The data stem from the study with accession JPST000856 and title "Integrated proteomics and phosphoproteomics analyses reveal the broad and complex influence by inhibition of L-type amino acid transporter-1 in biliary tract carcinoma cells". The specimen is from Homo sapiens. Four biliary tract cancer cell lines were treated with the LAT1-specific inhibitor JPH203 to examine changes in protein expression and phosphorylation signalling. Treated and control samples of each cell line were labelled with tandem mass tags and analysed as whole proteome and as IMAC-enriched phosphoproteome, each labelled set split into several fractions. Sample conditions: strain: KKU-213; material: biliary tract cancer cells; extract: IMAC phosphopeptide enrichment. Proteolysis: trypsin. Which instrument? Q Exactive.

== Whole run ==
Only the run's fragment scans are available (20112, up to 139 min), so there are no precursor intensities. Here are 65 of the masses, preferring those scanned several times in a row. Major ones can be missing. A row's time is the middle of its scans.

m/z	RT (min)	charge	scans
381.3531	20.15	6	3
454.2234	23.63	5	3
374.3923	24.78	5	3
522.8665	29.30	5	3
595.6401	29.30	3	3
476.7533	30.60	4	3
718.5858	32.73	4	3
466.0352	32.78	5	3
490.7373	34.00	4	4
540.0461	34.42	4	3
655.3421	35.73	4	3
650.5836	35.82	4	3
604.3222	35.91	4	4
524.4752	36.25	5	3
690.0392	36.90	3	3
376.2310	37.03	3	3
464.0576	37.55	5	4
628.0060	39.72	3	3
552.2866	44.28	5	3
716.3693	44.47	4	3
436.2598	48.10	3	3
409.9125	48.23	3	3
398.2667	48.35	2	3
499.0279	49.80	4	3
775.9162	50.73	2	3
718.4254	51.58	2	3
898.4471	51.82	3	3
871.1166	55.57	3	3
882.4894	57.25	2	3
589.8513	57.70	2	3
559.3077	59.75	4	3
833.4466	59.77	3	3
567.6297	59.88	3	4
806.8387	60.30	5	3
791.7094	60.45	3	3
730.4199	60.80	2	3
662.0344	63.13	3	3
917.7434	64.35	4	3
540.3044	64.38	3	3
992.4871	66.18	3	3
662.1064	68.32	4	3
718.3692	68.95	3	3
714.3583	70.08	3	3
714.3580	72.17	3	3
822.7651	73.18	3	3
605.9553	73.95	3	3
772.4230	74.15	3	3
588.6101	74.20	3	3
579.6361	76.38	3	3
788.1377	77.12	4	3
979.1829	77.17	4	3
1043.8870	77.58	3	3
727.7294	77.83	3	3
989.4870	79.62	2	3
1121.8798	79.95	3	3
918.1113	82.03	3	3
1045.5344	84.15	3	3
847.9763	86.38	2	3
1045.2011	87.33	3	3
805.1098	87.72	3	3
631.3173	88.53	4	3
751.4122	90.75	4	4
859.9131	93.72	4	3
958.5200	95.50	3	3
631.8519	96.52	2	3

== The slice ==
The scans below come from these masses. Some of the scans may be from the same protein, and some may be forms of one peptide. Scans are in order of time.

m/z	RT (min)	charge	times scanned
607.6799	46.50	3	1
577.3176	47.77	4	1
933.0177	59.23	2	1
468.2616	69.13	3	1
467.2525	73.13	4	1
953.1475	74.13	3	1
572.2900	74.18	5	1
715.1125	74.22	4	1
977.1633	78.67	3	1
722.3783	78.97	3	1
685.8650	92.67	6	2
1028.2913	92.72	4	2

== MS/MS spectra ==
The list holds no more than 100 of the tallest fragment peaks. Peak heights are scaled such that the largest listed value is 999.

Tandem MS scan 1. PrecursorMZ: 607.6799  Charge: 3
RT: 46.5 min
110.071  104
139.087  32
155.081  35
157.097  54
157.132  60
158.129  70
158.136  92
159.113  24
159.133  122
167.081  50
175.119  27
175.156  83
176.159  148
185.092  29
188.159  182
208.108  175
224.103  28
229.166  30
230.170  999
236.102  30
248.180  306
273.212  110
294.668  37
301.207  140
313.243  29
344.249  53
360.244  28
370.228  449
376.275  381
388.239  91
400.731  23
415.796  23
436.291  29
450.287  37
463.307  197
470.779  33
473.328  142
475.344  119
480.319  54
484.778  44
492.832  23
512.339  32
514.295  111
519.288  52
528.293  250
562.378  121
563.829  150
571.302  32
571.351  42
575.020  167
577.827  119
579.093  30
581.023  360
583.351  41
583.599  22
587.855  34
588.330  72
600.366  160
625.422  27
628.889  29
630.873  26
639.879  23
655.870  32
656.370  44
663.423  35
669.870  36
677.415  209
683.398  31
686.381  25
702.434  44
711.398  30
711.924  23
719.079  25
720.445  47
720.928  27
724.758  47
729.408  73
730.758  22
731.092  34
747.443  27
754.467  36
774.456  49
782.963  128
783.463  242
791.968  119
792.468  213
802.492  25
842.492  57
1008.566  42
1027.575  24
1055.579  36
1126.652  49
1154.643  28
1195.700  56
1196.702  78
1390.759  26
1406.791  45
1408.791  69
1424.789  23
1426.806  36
Ions assigned: {"immonium H": 110.071, "whole tag": 230.170, "a1": 273.212, "b1": 301.207, "b2-98": 370.228, "y1": 376.275, "y2": 463.307, "internal PGK[+229.1629]": 512.339, "p-98^3": 575.020, "y3": 600.366, "internal PGK[+229.1629]L": 625.422, "y7^2": 628.889, "b8-98^2": 630.873, "y8^2": 677.415, "y4-18": 711.398, "y9-98^2": 711.924, "y4": 729.408, "internal PGK[+229.1629]LE": 754.467, "y5": 842.492}
Peptide: [+229.1629]-AS[+79.9663]PGK[+229.1629]LEHSK[+229.1629]
Confidence: almost certain, 99%

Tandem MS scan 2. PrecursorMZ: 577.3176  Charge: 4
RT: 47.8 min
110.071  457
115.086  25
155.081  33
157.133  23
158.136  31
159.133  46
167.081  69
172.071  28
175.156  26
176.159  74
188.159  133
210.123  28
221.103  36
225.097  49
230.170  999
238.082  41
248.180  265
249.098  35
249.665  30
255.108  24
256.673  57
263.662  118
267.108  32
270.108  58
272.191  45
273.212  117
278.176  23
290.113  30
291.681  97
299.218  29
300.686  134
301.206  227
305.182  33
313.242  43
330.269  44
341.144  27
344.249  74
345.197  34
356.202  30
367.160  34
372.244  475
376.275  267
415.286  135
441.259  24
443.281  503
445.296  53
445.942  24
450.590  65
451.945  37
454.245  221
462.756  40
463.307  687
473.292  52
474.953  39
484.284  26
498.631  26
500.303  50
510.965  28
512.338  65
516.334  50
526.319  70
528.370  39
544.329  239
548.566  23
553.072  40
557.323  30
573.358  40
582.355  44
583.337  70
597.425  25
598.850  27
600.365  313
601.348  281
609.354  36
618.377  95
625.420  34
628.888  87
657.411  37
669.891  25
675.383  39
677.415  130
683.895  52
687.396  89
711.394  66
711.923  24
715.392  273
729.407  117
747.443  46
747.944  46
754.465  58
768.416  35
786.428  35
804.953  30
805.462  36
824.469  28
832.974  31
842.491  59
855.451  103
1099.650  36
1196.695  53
Against scan 1, the neutral mass is about 485.22 Da heavier. Recurring here: scan 1's b1, y1, y2, y3, y4, y5, y7^2 and y8^2.
Ions assigned: {"immonium H": 110.071, "internal PG": 155.081, "internal GN": 172.071, "internal HS": 225.097, "whole tag": 230.170, "internal EH-18": 249.098, "internal EH": 267.108, "a1": 273.212, "y3-18^2": 291.681, "y3^2": 300.686, "b1": 301.206, "a2": 344.249, "y4-18^2": 356.202, "b2": 372.244, "y1": 376.275, "a3": 415.286, "b3": 443.281, "y2-18": 445.296, "y8^3": 451.945, "y2": 463.307, "internal PGK[+229.1629]": 512.338, "a4": 516.334, "b4-18": 526.319, "internal GK[+229.1629]L": 528.370, "b4": 544.329, "a5": 573.358, "y3-18": 582.355, "b5-18": 583.337, "y3": 600.365, "b5": 601.348, "internal PGK[+229.1629]L": 625.420, "y7^2": 628.888, "internal GK[+229.1629]LE": 657.411, "y8^2": 677.415, "b11-98^2": 683.895, "a6": 687.396, "y4-18": 711.394, "y9-98^2": 711.923, "b6": 715.392, "y4": 729.407, "y10-98^2": 747.443, "y10-98^2 13C": 747.944, "internal PGK[+229.1629]LE": 754.465, "b7-18": 768.416, "b7": 786.428, "b13-98^2": 804.953, "b13-98^2 13C": 805.462, "y12-98^2": 832.974, "y5": 842.491, "b8-98": 855.451}
Peptide: [+229.1629]-AAATGNAS[+79.9663]PGK[+229.1629]LEHSK[+229.1629]
Confidence: almost certain, 99%

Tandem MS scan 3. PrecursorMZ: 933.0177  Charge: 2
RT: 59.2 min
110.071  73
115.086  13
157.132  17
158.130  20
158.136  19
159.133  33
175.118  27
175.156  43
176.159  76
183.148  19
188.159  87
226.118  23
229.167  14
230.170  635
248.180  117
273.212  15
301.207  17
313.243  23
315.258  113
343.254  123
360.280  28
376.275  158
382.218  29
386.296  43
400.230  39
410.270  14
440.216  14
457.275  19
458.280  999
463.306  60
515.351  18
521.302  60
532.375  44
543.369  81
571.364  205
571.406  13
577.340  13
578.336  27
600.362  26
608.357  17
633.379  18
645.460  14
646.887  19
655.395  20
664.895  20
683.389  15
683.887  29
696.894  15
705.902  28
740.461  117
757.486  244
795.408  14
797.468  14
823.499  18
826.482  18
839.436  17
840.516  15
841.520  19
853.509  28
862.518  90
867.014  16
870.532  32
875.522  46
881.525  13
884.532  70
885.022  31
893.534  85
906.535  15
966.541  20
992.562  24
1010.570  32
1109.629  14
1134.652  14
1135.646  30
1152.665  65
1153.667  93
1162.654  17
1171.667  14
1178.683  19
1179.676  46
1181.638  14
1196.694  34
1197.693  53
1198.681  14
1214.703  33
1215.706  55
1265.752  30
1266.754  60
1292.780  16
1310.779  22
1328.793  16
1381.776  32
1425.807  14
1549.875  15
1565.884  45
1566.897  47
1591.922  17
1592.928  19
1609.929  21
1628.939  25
Ions assigned: {"internal PQ": 226.118, "whole tag": 230.170, "a1": 315.258, "b1": 343.254, "y1": 376.275, "internal PQR": 382.218, "b2": 458.280, "y2-17": 515.351, "y2": 532.375, "a3": 543.369, "b3": 571.364, "y10-98^2": 655.395, "y4-17": 740.461, "y4": 757.486, "b6": 826.482, "y5-98": 840.516, "b8-98": 1010.570, "y9-98": 1196.694}
Peptide: [+229.1629]-LDIPTGTT[+79.9663]PQRK[+229.1629]
Confidence: highly likely, 85%
Could also be: [+229.1629]-LDIPTGT[+79.9663]TPQRK[+229.1629] (less likely, 10%)

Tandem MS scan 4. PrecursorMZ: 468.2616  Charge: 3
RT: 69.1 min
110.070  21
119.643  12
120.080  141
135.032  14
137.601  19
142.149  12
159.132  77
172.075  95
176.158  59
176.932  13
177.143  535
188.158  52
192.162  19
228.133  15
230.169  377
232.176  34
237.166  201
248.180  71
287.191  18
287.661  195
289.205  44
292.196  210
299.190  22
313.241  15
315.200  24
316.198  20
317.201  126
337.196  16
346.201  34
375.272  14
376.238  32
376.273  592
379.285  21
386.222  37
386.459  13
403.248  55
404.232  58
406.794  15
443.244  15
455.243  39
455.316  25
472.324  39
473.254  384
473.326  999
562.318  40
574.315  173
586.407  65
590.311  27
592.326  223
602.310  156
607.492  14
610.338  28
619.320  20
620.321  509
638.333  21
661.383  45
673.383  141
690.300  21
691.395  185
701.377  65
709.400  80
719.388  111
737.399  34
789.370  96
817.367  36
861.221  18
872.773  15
Ions assigned: {"immonium F": 120.080, "whole tag": 230.169, "y2^2": 237.166, "a1": 289.205, "b1": 317.201, "a2": 376.238, "y1": 376.273, "b2-18": 386.222, "b2": 404.232, "y2-18": 455.316, "b3-98": 473.254, "y2": 473.326, "y3": 586.407, "b4-98": 620.321, "b5-98": 719.388, "a5": 789.370, "b5": 817.367}
Peptide: [+229.1629]-SSS[+79.9663]FVLPK[+229.1629]
Confidence: almost certain, 98%

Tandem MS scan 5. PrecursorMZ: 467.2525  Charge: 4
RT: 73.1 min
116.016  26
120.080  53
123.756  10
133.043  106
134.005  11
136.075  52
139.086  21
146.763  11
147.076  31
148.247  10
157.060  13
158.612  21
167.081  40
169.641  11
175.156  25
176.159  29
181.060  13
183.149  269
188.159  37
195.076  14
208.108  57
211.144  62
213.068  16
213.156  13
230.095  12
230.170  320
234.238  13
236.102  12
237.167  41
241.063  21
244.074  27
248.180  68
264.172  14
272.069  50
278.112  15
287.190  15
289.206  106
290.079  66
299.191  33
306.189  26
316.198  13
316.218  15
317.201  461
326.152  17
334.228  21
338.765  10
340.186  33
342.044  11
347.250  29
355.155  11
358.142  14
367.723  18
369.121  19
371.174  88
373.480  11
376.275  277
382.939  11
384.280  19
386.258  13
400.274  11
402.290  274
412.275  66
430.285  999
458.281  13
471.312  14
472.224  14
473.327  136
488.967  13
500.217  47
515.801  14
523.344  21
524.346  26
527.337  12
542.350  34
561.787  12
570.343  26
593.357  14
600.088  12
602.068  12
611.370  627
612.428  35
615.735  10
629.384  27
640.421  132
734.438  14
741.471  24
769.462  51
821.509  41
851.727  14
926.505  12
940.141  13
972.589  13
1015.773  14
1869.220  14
Ions assigned: {"immonium C(cam)": 133.043, "internal IP-28": 183.149, "internal IP": 211.144, "whole tag": 230.170, "y2^2": 237.167, "internal EC[+57.0215]-18": 272.069, "a1": 289.206, "internal EC[+57.0215]": 290.079, "b1": 317.201, "internal PLE": 340.186, "internal C[+57.0215]PL": 371.174, "y1": 376.275, "a2": 402.290, "b2-18": 412.275, "b2": 430.285, "y2": 473.327, "internal PLEC[+57.0215]": 500.217, "b3": 527.337, "y3-98": 542.350, "a4": 612.428, "y4-98": 629.384, "b4": 640.421, "a5": 741.471, "b5": 769.462}
Peptide: [+229.1629]-SIPLEC[+57.0215]PLSS[+79.9663]PK[+229.1629]
Confidence: more likely than not, 75%
Could also be: [+229.1629]-SIPLEC[+57.0215]PLS[+79.9663]SPK[+229.1629] (less likely, 25%)

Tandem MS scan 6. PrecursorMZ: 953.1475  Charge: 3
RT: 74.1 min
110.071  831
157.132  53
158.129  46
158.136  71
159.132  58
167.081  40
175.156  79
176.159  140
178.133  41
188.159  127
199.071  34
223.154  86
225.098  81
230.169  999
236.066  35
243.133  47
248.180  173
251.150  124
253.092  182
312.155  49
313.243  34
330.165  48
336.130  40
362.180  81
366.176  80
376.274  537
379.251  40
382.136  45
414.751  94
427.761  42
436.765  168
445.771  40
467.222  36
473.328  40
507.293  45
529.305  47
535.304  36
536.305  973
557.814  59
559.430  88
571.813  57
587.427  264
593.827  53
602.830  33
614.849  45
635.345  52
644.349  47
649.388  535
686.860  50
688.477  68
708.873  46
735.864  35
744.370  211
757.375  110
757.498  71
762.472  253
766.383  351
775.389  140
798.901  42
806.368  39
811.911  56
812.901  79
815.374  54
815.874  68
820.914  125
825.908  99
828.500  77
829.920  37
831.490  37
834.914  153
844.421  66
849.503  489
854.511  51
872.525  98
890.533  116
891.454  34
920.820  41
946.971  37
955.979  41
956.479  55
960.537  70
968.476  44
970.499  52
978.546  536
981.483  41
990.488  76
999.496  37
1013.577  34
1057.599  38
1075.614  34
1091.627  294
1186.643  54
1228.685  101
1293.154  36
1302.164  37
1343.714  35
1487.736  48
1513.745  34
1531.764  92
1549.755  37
Ions assigned: {"immonium H": 110.071, "internal HL-28": 223.154, "internal DH-28": 225.098, "whole tag": 230.169, "internal LE": 243.133, "internal HL": 251.150, "internal DH": 253.092, "internal LES-18": 312.155, "internal LES": 330.165, "internal DHL": 366.176, "y1": 376.274, "b3-98^2": 379.251, "internal EDH": 382.136, "b4-98^2": 436.765, "internal HLES": 467.222, "b6-98^2": 529.305, "y2": 536.305, "a1": 559.430, "b1": 587.427, "b7-98^2": 593.827, "y8^2": 614.849, "b8-98^2": 644.349, "y3": 649.388, "b2": 688.477, "b9-98^2": 708.873, "b3-98": 757.498, "y4": 762.472, "b10-98^2": 766.383, "b10-18^2": 806.368, "b10^2": 815.374, "b10^2 13C": 815.874, "y5-18": 831.490, "b11-98^2": 834.914, "y5": 849.503, "b4-98": 872.525, "b12-98^2": 891.454, "b13-98^2": 955.979, "b13-98^2 13C": 956.479, "y6-18": 960.537, "b4": 970.499, "y6": 978.546, "b14-98^2": 999.496, "b6-98": 1057.599, "y7": 1091.627, "b7-98": 1186.643, "y8": 1228.685, "y9": 1343.714, "b10-98": 1531.764}
Peptide: [+229.1629]-K[+229.1629]TS[+79.9663]DANETEDHLESLIC[+57.0215]K[+229.1629]
Confidence: highly likely, 95%
Could also be: [+229.1629]-K[+229.1629]T[+79.9663]SDANETEDHLESLIC[+57.0215]K[+229.1629] (less likely, 5%)

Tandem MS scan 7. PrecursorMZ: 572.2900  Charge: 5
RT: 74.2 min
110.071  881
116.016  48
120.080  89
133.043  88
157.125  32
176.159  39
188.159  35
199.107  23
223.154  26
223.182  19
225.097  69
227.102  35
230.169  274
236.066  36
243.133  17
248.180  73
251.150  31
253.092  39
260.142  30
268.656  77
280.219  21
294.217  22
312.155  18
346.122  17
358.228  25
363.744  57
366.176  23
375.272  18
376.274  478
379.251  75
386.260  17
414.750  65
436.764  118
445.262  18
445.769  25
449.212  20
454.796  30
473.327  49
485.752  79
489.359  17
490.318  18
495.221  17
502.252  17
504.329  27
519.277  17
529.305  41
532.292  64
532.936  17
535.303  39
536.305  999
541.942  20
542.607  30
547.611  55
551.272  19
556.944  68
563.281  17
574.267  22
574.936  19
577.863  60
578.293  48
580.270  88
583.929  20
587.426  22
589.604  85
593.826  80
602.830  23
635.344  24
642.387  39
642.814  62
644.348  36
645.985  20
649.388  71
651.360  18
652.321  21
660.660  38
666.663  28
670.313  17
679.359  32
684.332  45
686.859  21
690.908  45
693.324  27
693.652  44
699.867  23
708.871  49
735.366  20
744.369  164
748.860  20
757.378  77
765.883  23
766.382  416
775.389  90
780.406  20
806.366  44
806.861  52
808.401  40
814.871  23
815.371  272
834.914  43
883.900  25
The same neutral mass as scan 6, at another charge and at about the same time. Recurring here: scan 6's b1, b10^2, y1, y2 and y3.
Ions assigned: {"immonium H": 110.071, "immonium C(cam)": 133.043, "internal HL-28": 223.154, "internal DH-28": 225.097, "whole tag": 230.169, "internal LE": 243.133, "internal HL": 251.150, "internal DH": 253.092, "y2-17^2": 260.142, "y2^2": 268.656, "b1^2": 294.217, "internal TED": 346.122, "internal DHL": 366.176, "y1": 376.274, "b3-98^2": 379.251, "b4-98^2": 436.764, "b4^2": 485.752, "internal EDHL": 495.221, "y2-17": 519.277, "b6-98^2": 529.305, "y2": 536.305, "b6^2": 578.293, "b1": 587.426, "b11^3": 589.604, "b7-98^2": 593.826, "b7^2": 642.814, "b8-98^2": 644.348, "y3": 649.388, "b13^3": 670.313, "b8-18^2": 684.332, "b9-98^2": 708.871, "b9-18^2": 748.860, "b10-98^2": 766.382, "b10-18^2": 806.366, "b10-17^2": 806.861, "b10^2": 815.371, "b11-98^2": 834.914, "b11^2": 883.900}
Peptide: [+229.1629]-K[+229.1629]TS[+79.9663]DANETEDHLESLIC[+57.0215]K[+229.1629]
Confidence: more likely than not, 65%
Could also be: [+229.1629]-K[+229.1629]T[+79.9663]SDANETEDHLESLIC[+57.0215]K[+229.1629] (less likely, 35%)

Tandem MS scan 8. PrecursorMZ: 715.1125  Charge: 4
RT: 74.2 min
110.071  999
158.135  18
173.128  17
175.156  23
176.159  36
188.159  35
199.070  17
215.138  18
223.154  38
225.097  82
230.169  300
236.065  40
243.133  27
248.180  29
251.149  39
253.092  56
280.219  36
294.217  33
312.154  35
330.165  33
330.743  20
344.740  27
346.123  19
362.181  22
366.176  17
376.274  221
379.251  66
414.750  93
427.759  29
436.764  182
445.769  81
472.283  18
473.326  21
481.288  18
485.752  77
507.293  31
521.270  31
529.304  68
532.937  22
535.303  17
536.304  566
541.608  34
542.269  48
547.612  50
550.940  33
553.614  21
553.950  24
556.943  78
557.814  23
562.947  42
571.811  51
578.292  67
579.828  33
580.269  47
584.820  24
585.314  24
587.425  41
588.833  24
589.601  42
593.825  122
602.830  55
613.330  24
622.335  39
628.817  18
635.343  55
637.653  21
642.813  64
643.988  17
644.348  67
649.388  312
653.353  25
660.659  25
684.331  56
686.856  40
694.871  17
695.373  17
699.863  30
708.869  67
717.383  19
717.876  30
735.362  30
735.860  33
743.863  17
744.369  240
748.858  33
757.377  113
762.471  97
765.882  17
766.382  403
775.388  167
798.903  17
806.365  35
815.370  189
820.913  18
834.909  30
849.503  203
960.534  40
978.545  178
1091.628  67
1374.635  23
Same neutral mass as scan 6, in a different charge state and at about the same time. Shared peaks include scan 6's b10^2, y1, y2, y3, y4, y5, y6 and y7.
Ions assigned: {"immonium H": 110.071, "internal LE-28": 215.138, "internal HL-28": 223.154, "internal DH-28": 225.097, "whole tag": 230.169, "internal LE": 243.133, "internal HL": 251.149, "internal DH": 253.092, "b1^2": 294.217, "internal LES-18": 312.154, "internal LES": 330.165, "b2^2": 344.740, "internal TED": 346.123, "internal DHL": 366.176, "y1": 376.274, "b3-98^2": 379.251, "b4-98^2": 436.764, "b5-98^2": 472.283, "b4^2": 485.752, "b5^2": 521.270, "b6-98^2": 529.304, "y2": 536.304, "b6^2": 578.292, "b1": 587.425, "b11^3": 589.601, "b7-98^2": 593.825, "b7^2": 642.813, "b8-98^2": 644.348, "y3": 649.388, "b8-18^2": 684.331, "b9-98^2": 708.869, "b9-18^2": 748.858, "y4": 762.471, "b10-98^2": 766.382, "b10-18^2": 806.365, "b10^2": 815.370, "b11-98^2": 834.909, "y5": 849.503, "y6-18": 960.534, "y6": 978.545, "y7": 1091.628}
Peptide: [+229.1629]-K[+229.1629]TS[+79.9663]DANETEDHLESLIC[+57.0215]K[+229.1629]
Confidence: highly likely, 90%
Could also be: [+229.1629]-K[+229.1629]T[+79.9663]SDANETEDHLESLIC[+57.0215]K[+229.1629] (less likely, 10%)

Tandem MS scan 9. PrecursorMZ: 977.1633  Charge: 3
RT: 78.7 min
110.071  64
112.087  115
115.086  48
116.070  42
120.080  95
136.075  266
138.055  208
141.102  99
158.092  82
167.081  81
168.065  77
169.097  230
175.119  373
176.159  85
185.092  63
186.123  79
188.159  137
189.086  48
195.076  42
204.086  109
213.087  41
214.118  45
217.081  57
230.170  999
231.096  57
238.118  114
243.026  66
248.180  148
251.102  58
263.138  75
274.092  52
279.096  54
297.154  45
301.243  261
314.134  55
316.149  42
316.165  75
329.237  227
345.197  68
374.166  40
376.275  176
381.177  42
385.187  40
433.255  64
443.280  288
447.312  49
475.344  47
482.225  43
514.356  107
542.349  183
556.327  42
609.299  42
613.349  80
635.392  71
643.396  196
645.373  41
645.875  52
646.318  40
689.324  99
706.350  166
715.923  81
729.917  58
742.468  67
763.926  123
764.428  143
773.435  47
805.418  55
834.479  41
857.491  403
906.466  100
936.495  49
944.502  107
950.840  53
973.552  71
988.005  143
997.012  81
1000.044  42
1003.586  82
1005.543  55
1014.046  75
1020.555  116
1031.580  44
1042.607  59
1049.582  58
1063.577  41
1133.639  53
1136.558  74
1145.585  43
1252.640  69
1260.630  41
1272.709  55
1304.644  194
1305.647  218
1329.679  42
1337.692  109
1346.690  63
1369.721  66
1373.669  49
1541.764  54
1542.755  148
Ions assigned: nothing assigned
Peptide: no confident match

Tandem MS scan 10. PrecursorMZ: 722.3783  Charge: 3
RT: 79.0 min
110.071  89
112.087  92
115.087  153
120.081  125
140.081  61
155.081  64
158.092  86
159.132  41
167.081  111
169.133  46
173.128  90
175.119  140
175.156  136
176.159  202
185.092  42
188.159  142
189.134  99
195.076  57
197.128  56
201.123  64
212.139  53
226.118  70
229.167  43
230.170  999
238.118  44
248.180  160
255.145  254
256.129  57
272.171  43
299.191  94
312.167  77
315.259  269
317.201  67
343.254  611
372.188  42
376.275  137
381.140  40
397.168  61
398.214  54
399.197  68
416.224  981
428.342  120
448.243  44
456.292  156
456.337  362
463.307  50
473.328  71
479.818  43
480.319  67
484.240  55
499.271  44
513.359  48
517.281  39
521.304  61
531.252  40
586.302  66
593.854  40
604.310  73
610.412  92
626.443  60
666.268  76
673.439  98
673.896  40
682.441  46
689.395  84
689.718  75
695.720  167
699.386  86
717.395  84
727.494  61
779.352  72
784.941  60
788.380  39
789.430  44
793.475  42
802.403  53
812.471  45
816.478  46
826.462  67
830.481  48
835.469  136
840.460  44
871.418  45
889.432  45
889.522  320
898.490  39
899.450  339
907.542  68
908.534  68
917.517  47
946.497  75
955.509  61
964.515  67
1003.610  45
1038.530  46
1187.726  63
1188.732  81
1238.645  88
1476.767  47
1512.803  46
Ions assigned: {"immonium R-17": 112.087, "y1-17": 158.092, "y1": 175.119, "whole tag": 230.170, "internal PSA-18": 238.118, "y2-17": 255.145, "internal PSA": 256.129, "y2": 272.171, "y3-17": 312.167, "b1": 397.168, "y4-18": 398.214, "y4-17": 399.197, "y4": 416.224, "internal PSALD": 484.240, "b3-98": 499.271, "y5": 531.252, "b4-98": 586.302, "b4-18": 666.268, "p-98^3": 689.718, "b5-98": 699.386, "b5-18": 779.352, "y15^2": 784.941, "y8": 802.403, "b6-98": 812.471, "b14-98^2": 826.462, "y16-18^2": 840.460, "b16-98^2": 898.490, "y9": 899.450, "y10-17": 1038.530, "y12-17": 1238.645}
Peptide: [+229.1629]-S[+79.9663]AESLLSLRPSALDSGPR
Confidence: highly likely, 95%

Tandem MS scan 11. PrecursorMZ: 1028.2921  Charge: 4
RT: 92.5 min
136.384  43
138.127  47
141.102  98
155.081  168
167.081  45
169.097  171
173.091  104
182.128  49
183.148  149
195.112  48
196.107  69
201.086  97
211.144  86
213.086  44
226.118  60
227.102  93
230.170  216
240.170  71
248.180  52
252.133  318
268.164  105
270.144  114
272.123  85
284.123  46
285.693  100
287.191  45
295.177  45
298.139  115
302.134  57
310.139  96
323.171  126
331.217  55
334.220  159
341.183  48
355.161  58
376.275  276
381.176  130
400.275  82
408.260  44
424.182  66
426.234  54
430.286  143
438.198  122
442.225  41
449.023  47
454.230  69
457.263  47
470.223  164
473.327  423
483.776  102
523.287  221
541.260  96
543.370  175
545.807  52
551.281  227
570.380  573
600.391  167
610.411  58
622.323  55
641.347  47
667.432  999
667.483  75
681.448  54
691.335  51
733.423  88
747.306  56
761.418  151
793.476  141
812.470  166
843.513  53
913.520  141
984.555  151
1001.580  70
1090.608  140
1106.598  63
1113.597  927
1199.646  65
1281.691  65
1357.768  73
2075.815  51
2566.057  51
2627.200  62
Ions assigned: {"internal PA-28": 141.102, "internal GP": 155.081, "internal PA": 169.097, "internal TA": 173.091, "internal LP-28": 183.148, "internal PP": 195.112, "internal AE": 201.086, "internal LP": 211.144, "internal PD": 213.086, "internal EP": 227.102, "whole tag": 230.170, "internal PAT-18": 252.133, "internal LGP": 268.164, "internal PAT": 270.144, "internal AEA": 272.123, "internal PDA": 284.123, "y3^2": 285.693, "internal AEP": 298.139, "internal TAE": 302.134, "internal PPD": 310.139, "b1": 331.217, "y4^2": 334.220, "internal PATA": 341.183, "internal PAEG": 355.161, "y1": 376.275, "internal APPD": 381.176, "b2": 430.286, "internal PPDAG": 438.198, "internal PDAGL": 454.230, "internal PATAE": 470.223, "y2": 473.327, "internal PATAEA": 541.260, "b3": 543.370, "y9-98^2": 545.807, "internal PPDAGL": 551.281, "y3": 570.380, "b4": 600.391, "y4": 667.432, "y6-98": 793.476, "b6": 812.470, "b7": 913.520, "b8": 984.555, "y9-98": 1090.608, "b9": 1113.597, "b11": 1281.691, "y12-98": 1357.768}
Peptide: [+229.1629]-TVLGPDTAEPATAEAAVAPPDAGLPLPGLPAEGS[+79.9663]PPPK[+229.1629]
Confidence: highly likely, 90%

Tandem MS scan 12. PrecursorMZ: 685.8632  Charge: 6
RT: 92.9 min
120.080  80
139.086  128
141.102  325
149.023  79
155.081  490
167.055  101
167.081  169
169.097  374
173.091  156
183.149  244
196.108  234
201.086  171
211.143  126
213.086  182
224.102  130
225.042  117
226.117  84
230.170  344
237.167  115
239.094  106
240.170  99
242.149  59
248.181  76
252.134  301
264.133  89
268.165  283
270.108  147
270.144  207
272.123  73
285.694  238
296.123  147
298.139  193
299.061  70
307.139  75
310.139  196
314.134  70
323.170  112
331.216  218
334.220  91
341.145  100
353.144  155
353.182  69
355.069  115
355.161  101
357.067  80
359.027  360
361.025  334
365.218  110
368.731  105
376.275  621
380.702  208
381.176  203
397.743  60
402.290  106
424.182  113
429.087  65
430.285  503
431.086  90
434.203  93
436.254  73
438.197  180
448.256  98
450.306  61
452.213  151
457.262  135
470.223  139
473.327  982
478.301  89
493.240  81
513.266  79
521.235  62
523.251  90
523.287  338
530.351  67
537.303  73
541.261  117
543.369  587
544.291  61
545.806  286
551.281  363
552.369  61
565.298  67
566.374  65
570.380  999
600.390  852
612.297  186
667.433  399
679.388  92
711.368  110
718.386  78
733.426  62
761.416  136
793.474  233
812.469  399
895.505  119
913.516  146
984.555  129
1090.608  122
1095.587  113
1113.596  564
The same neutral mass as scan 11, at another charge and at about the same time. Recurring here: scan 11's b8, b9, y1, y2, y3, y3^2, y4 and y4^2.
Ions assigned: {"internal PA-28": 141.102, "internal GP": 155.081, "internal PA": 169.097, "internal TA": 173.091, "internal LP-28": 183.149, "internal AE": 201.086, "internal LP": 211.143, "internal PD": 213.086, "whole tag": 230.170, "y2^2": 237.167, "internal AAV": 242.149, "internal PAT-18": 252.134, "internal LGP": 268.165, "internal GPD": 270.108, "internal PAT": 270.144, "internal AEA": 272.123, "y3^2": 285.694, "internal PDT-18": 296.123, "internal AEP": 298.139, "internal PPD": 310.139, "internal PDT": 314.134, "b1": 331.216, "y4^2": 334.220, "internal PDAG": 341.145, "internal PAEG": 355.161, "internal VAPP": 365.218, "y5-98^2": 368.731, "y1": 376.275, "internal APPD": 381.176, "a2": 402.290, "b2": 430.285, "internal PGLPA": 436.254, "internal PPDAG": 438.197, "internal PATAE": 470.223, "y2": 473.327, "internal PLPGL": 478.301, "internal PATAEA": 541.261, "b3": 543.369, "y9-98^2": 545.806, "internal PPDAGL": 551.281, "y3-18": 552.369, "internal PGLPAE": 565.298, "y3": 570.380, "b4": 600.390, "y4": 667.433, "y12-98^2": 679.388, "y6-98": 793.474, "b6": 812.469, "b7-18": 895.505, "b7": 913.516, "b8": 984.555, "y9-98": 1090.608, "b9-18": 1095.587, "b9": 1113.596}
Peptide: [+229.1629]-TVLGPDTAEPATAEAAVAPPDAGLPLPGLPAEGS[+79.9663]PPPK[+229.1629]
Confidence: highly likely, 90%

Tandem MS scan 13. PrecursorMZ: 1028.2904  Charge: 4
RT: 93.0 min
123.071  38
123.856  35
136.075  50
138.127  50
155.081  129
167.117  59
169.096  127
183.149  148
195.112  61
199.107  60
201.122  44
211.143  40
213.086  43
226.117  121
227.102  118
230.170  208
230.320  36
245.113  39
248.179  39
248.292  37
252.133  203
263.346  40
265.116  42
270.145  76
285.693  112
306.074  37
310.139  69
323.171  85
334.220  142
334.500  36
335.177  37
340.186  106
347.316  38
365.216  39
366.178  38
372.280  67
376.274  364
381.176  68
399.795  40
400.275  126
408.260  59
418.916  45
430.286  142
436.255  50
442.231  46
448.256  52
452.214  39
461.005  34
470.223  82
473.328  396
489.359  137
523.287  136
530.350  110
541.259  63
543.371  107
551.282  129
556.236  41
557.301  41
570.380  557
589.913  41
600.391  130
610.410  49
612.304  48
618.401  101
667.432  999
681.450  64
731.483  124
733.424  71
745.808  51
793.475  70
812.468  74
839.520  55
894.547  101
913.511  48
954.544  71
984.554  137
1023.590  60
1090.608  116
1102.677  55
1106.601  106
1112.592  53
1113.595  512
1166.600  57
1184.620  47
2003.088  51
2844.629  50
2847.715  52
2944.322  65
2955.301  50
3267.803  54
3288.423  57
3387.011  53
The same neutral mass as scan 12, at another charge and at about the same time. Recurring here: that scan's b8, b9, y1, y2, y3, y3^2, y4 and y4^2.
Ions assigned: {"internal GP": 155.081, "internal PP-28": 167.117, "internal PA": 169.096, "internal LP-28": 183.149, "internal PP": 195.112, "internal EP-28": 199.107, "internal LP": 211.143, "internal PD": 213.086, "internal EP": 227.102, "whole tag": 230.170, "internal PAT-18": 252.133, "internal PAT": 270.145, "y3^2": 285.693, "internal PPD": 310.139, "y4^2": 334.220, "internal VAPP": 365.216, "y1": 376.274, "internal APPD": 381.176, "b2": 430.286, "internal PGLPA": 436.255, "internal PATAE": 470.223, "y2": 473.328, "internal PATAEA": 541.259, "b3": 543.371, "internal PPDAGL": 551.282, "y3": 570.380, "b4": 600.391, "y4": 667.432, "y6-98": 793.475, "b6": 812.468, "b7": 913.511, "b8": 984.554, "y9-98": 1090.608, "b9": 1113.595, "y22-18^2": 1184.620}
Peptide: [+229.1629]-TVLGPDTAEPATAEAAVAPPDAGLPLPGLPAEGS[+79.9663]PPPK[+229.1629]
Confidence: highly likely, 90%

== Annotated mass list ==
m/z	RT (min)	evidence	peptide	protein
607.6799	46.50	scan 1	[+229.1629]-AS[+79.9663]PGK[+229.1629]LEHSK[+229.1629]	KDM1B
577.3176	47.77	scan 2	[+229.1629]-AAATGNAS[+79.9663]PGK[+229.1629]LEHSK[+229.1629]	KDM1B
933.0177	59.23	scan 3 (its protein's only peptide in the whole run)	[+229.1629]-LDIPTGTT[+79.9663]PQRK[+229.1629] (site uncertain)	KIF11 (rests on one peptide)
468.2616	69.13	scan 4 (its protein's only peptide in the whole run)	[+229.1629]-SSS[+79.9663]FVLPK[+229.1629]	RIN2 (rests on one peptide)
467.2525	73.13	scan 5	[+229.1629]-SIPLEC[+57.0215]PLSS[+79.9663]PK[+229.1629] (site uncertain)	AKAP1
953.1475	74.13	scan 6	[+229.1629]-K[+229.1629]TS[+79.9663]DANETEDHLESLIC[+57.0215]K[+229.1629] (site uncertain)	NCBP1
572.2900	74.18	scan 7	[+229.1629]-K[+229.1629]TS[+79.9663]DANETEDHLESLIC[+57.0215]K[+229.1629] (site uncertain)	NCBP1
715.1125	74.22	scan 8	[+229.1629]-K[+229.1629]TS[+79.9663]DANETEDHLESLIC[+57.0215]K[+229.1629] (site uncertain)	NCBP1
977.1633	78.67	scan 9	not assigned	-
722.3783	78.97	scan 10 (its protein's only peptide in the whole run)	[+229.1629]-S[+79.9663]AESLLSLRPSALDSGPR	GPR153 (rests on one peptide)
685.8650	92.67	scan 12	[+229.1629]-TVLGPDTAEPATAEAAVAPPDAGLPLPGLPAEGS[+79.9663]PPPK[+229.1629]	AKAP1
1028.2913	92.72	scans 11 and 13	[+229.1629]-TVLGPDTAEPATAEAAVAPPDAGLPLPGLPAEGS[+79.9663]PPPK[+229.1629]	AKAP1

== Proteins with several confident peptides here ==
- Scans 1 and 2: 2 peptides of Lysine-specific histone demethylase 2 (KDM1B, Q8NB78). These scans cover residues 240-255 of its 822 residues.
- Scans 5, 11, 12 and 13: 2 peptides of A-kinase anchor protein 1, mitochondrial (AKAP1, Q92667). These scans cover residues 142-153 and 396-433 of its 903 residues.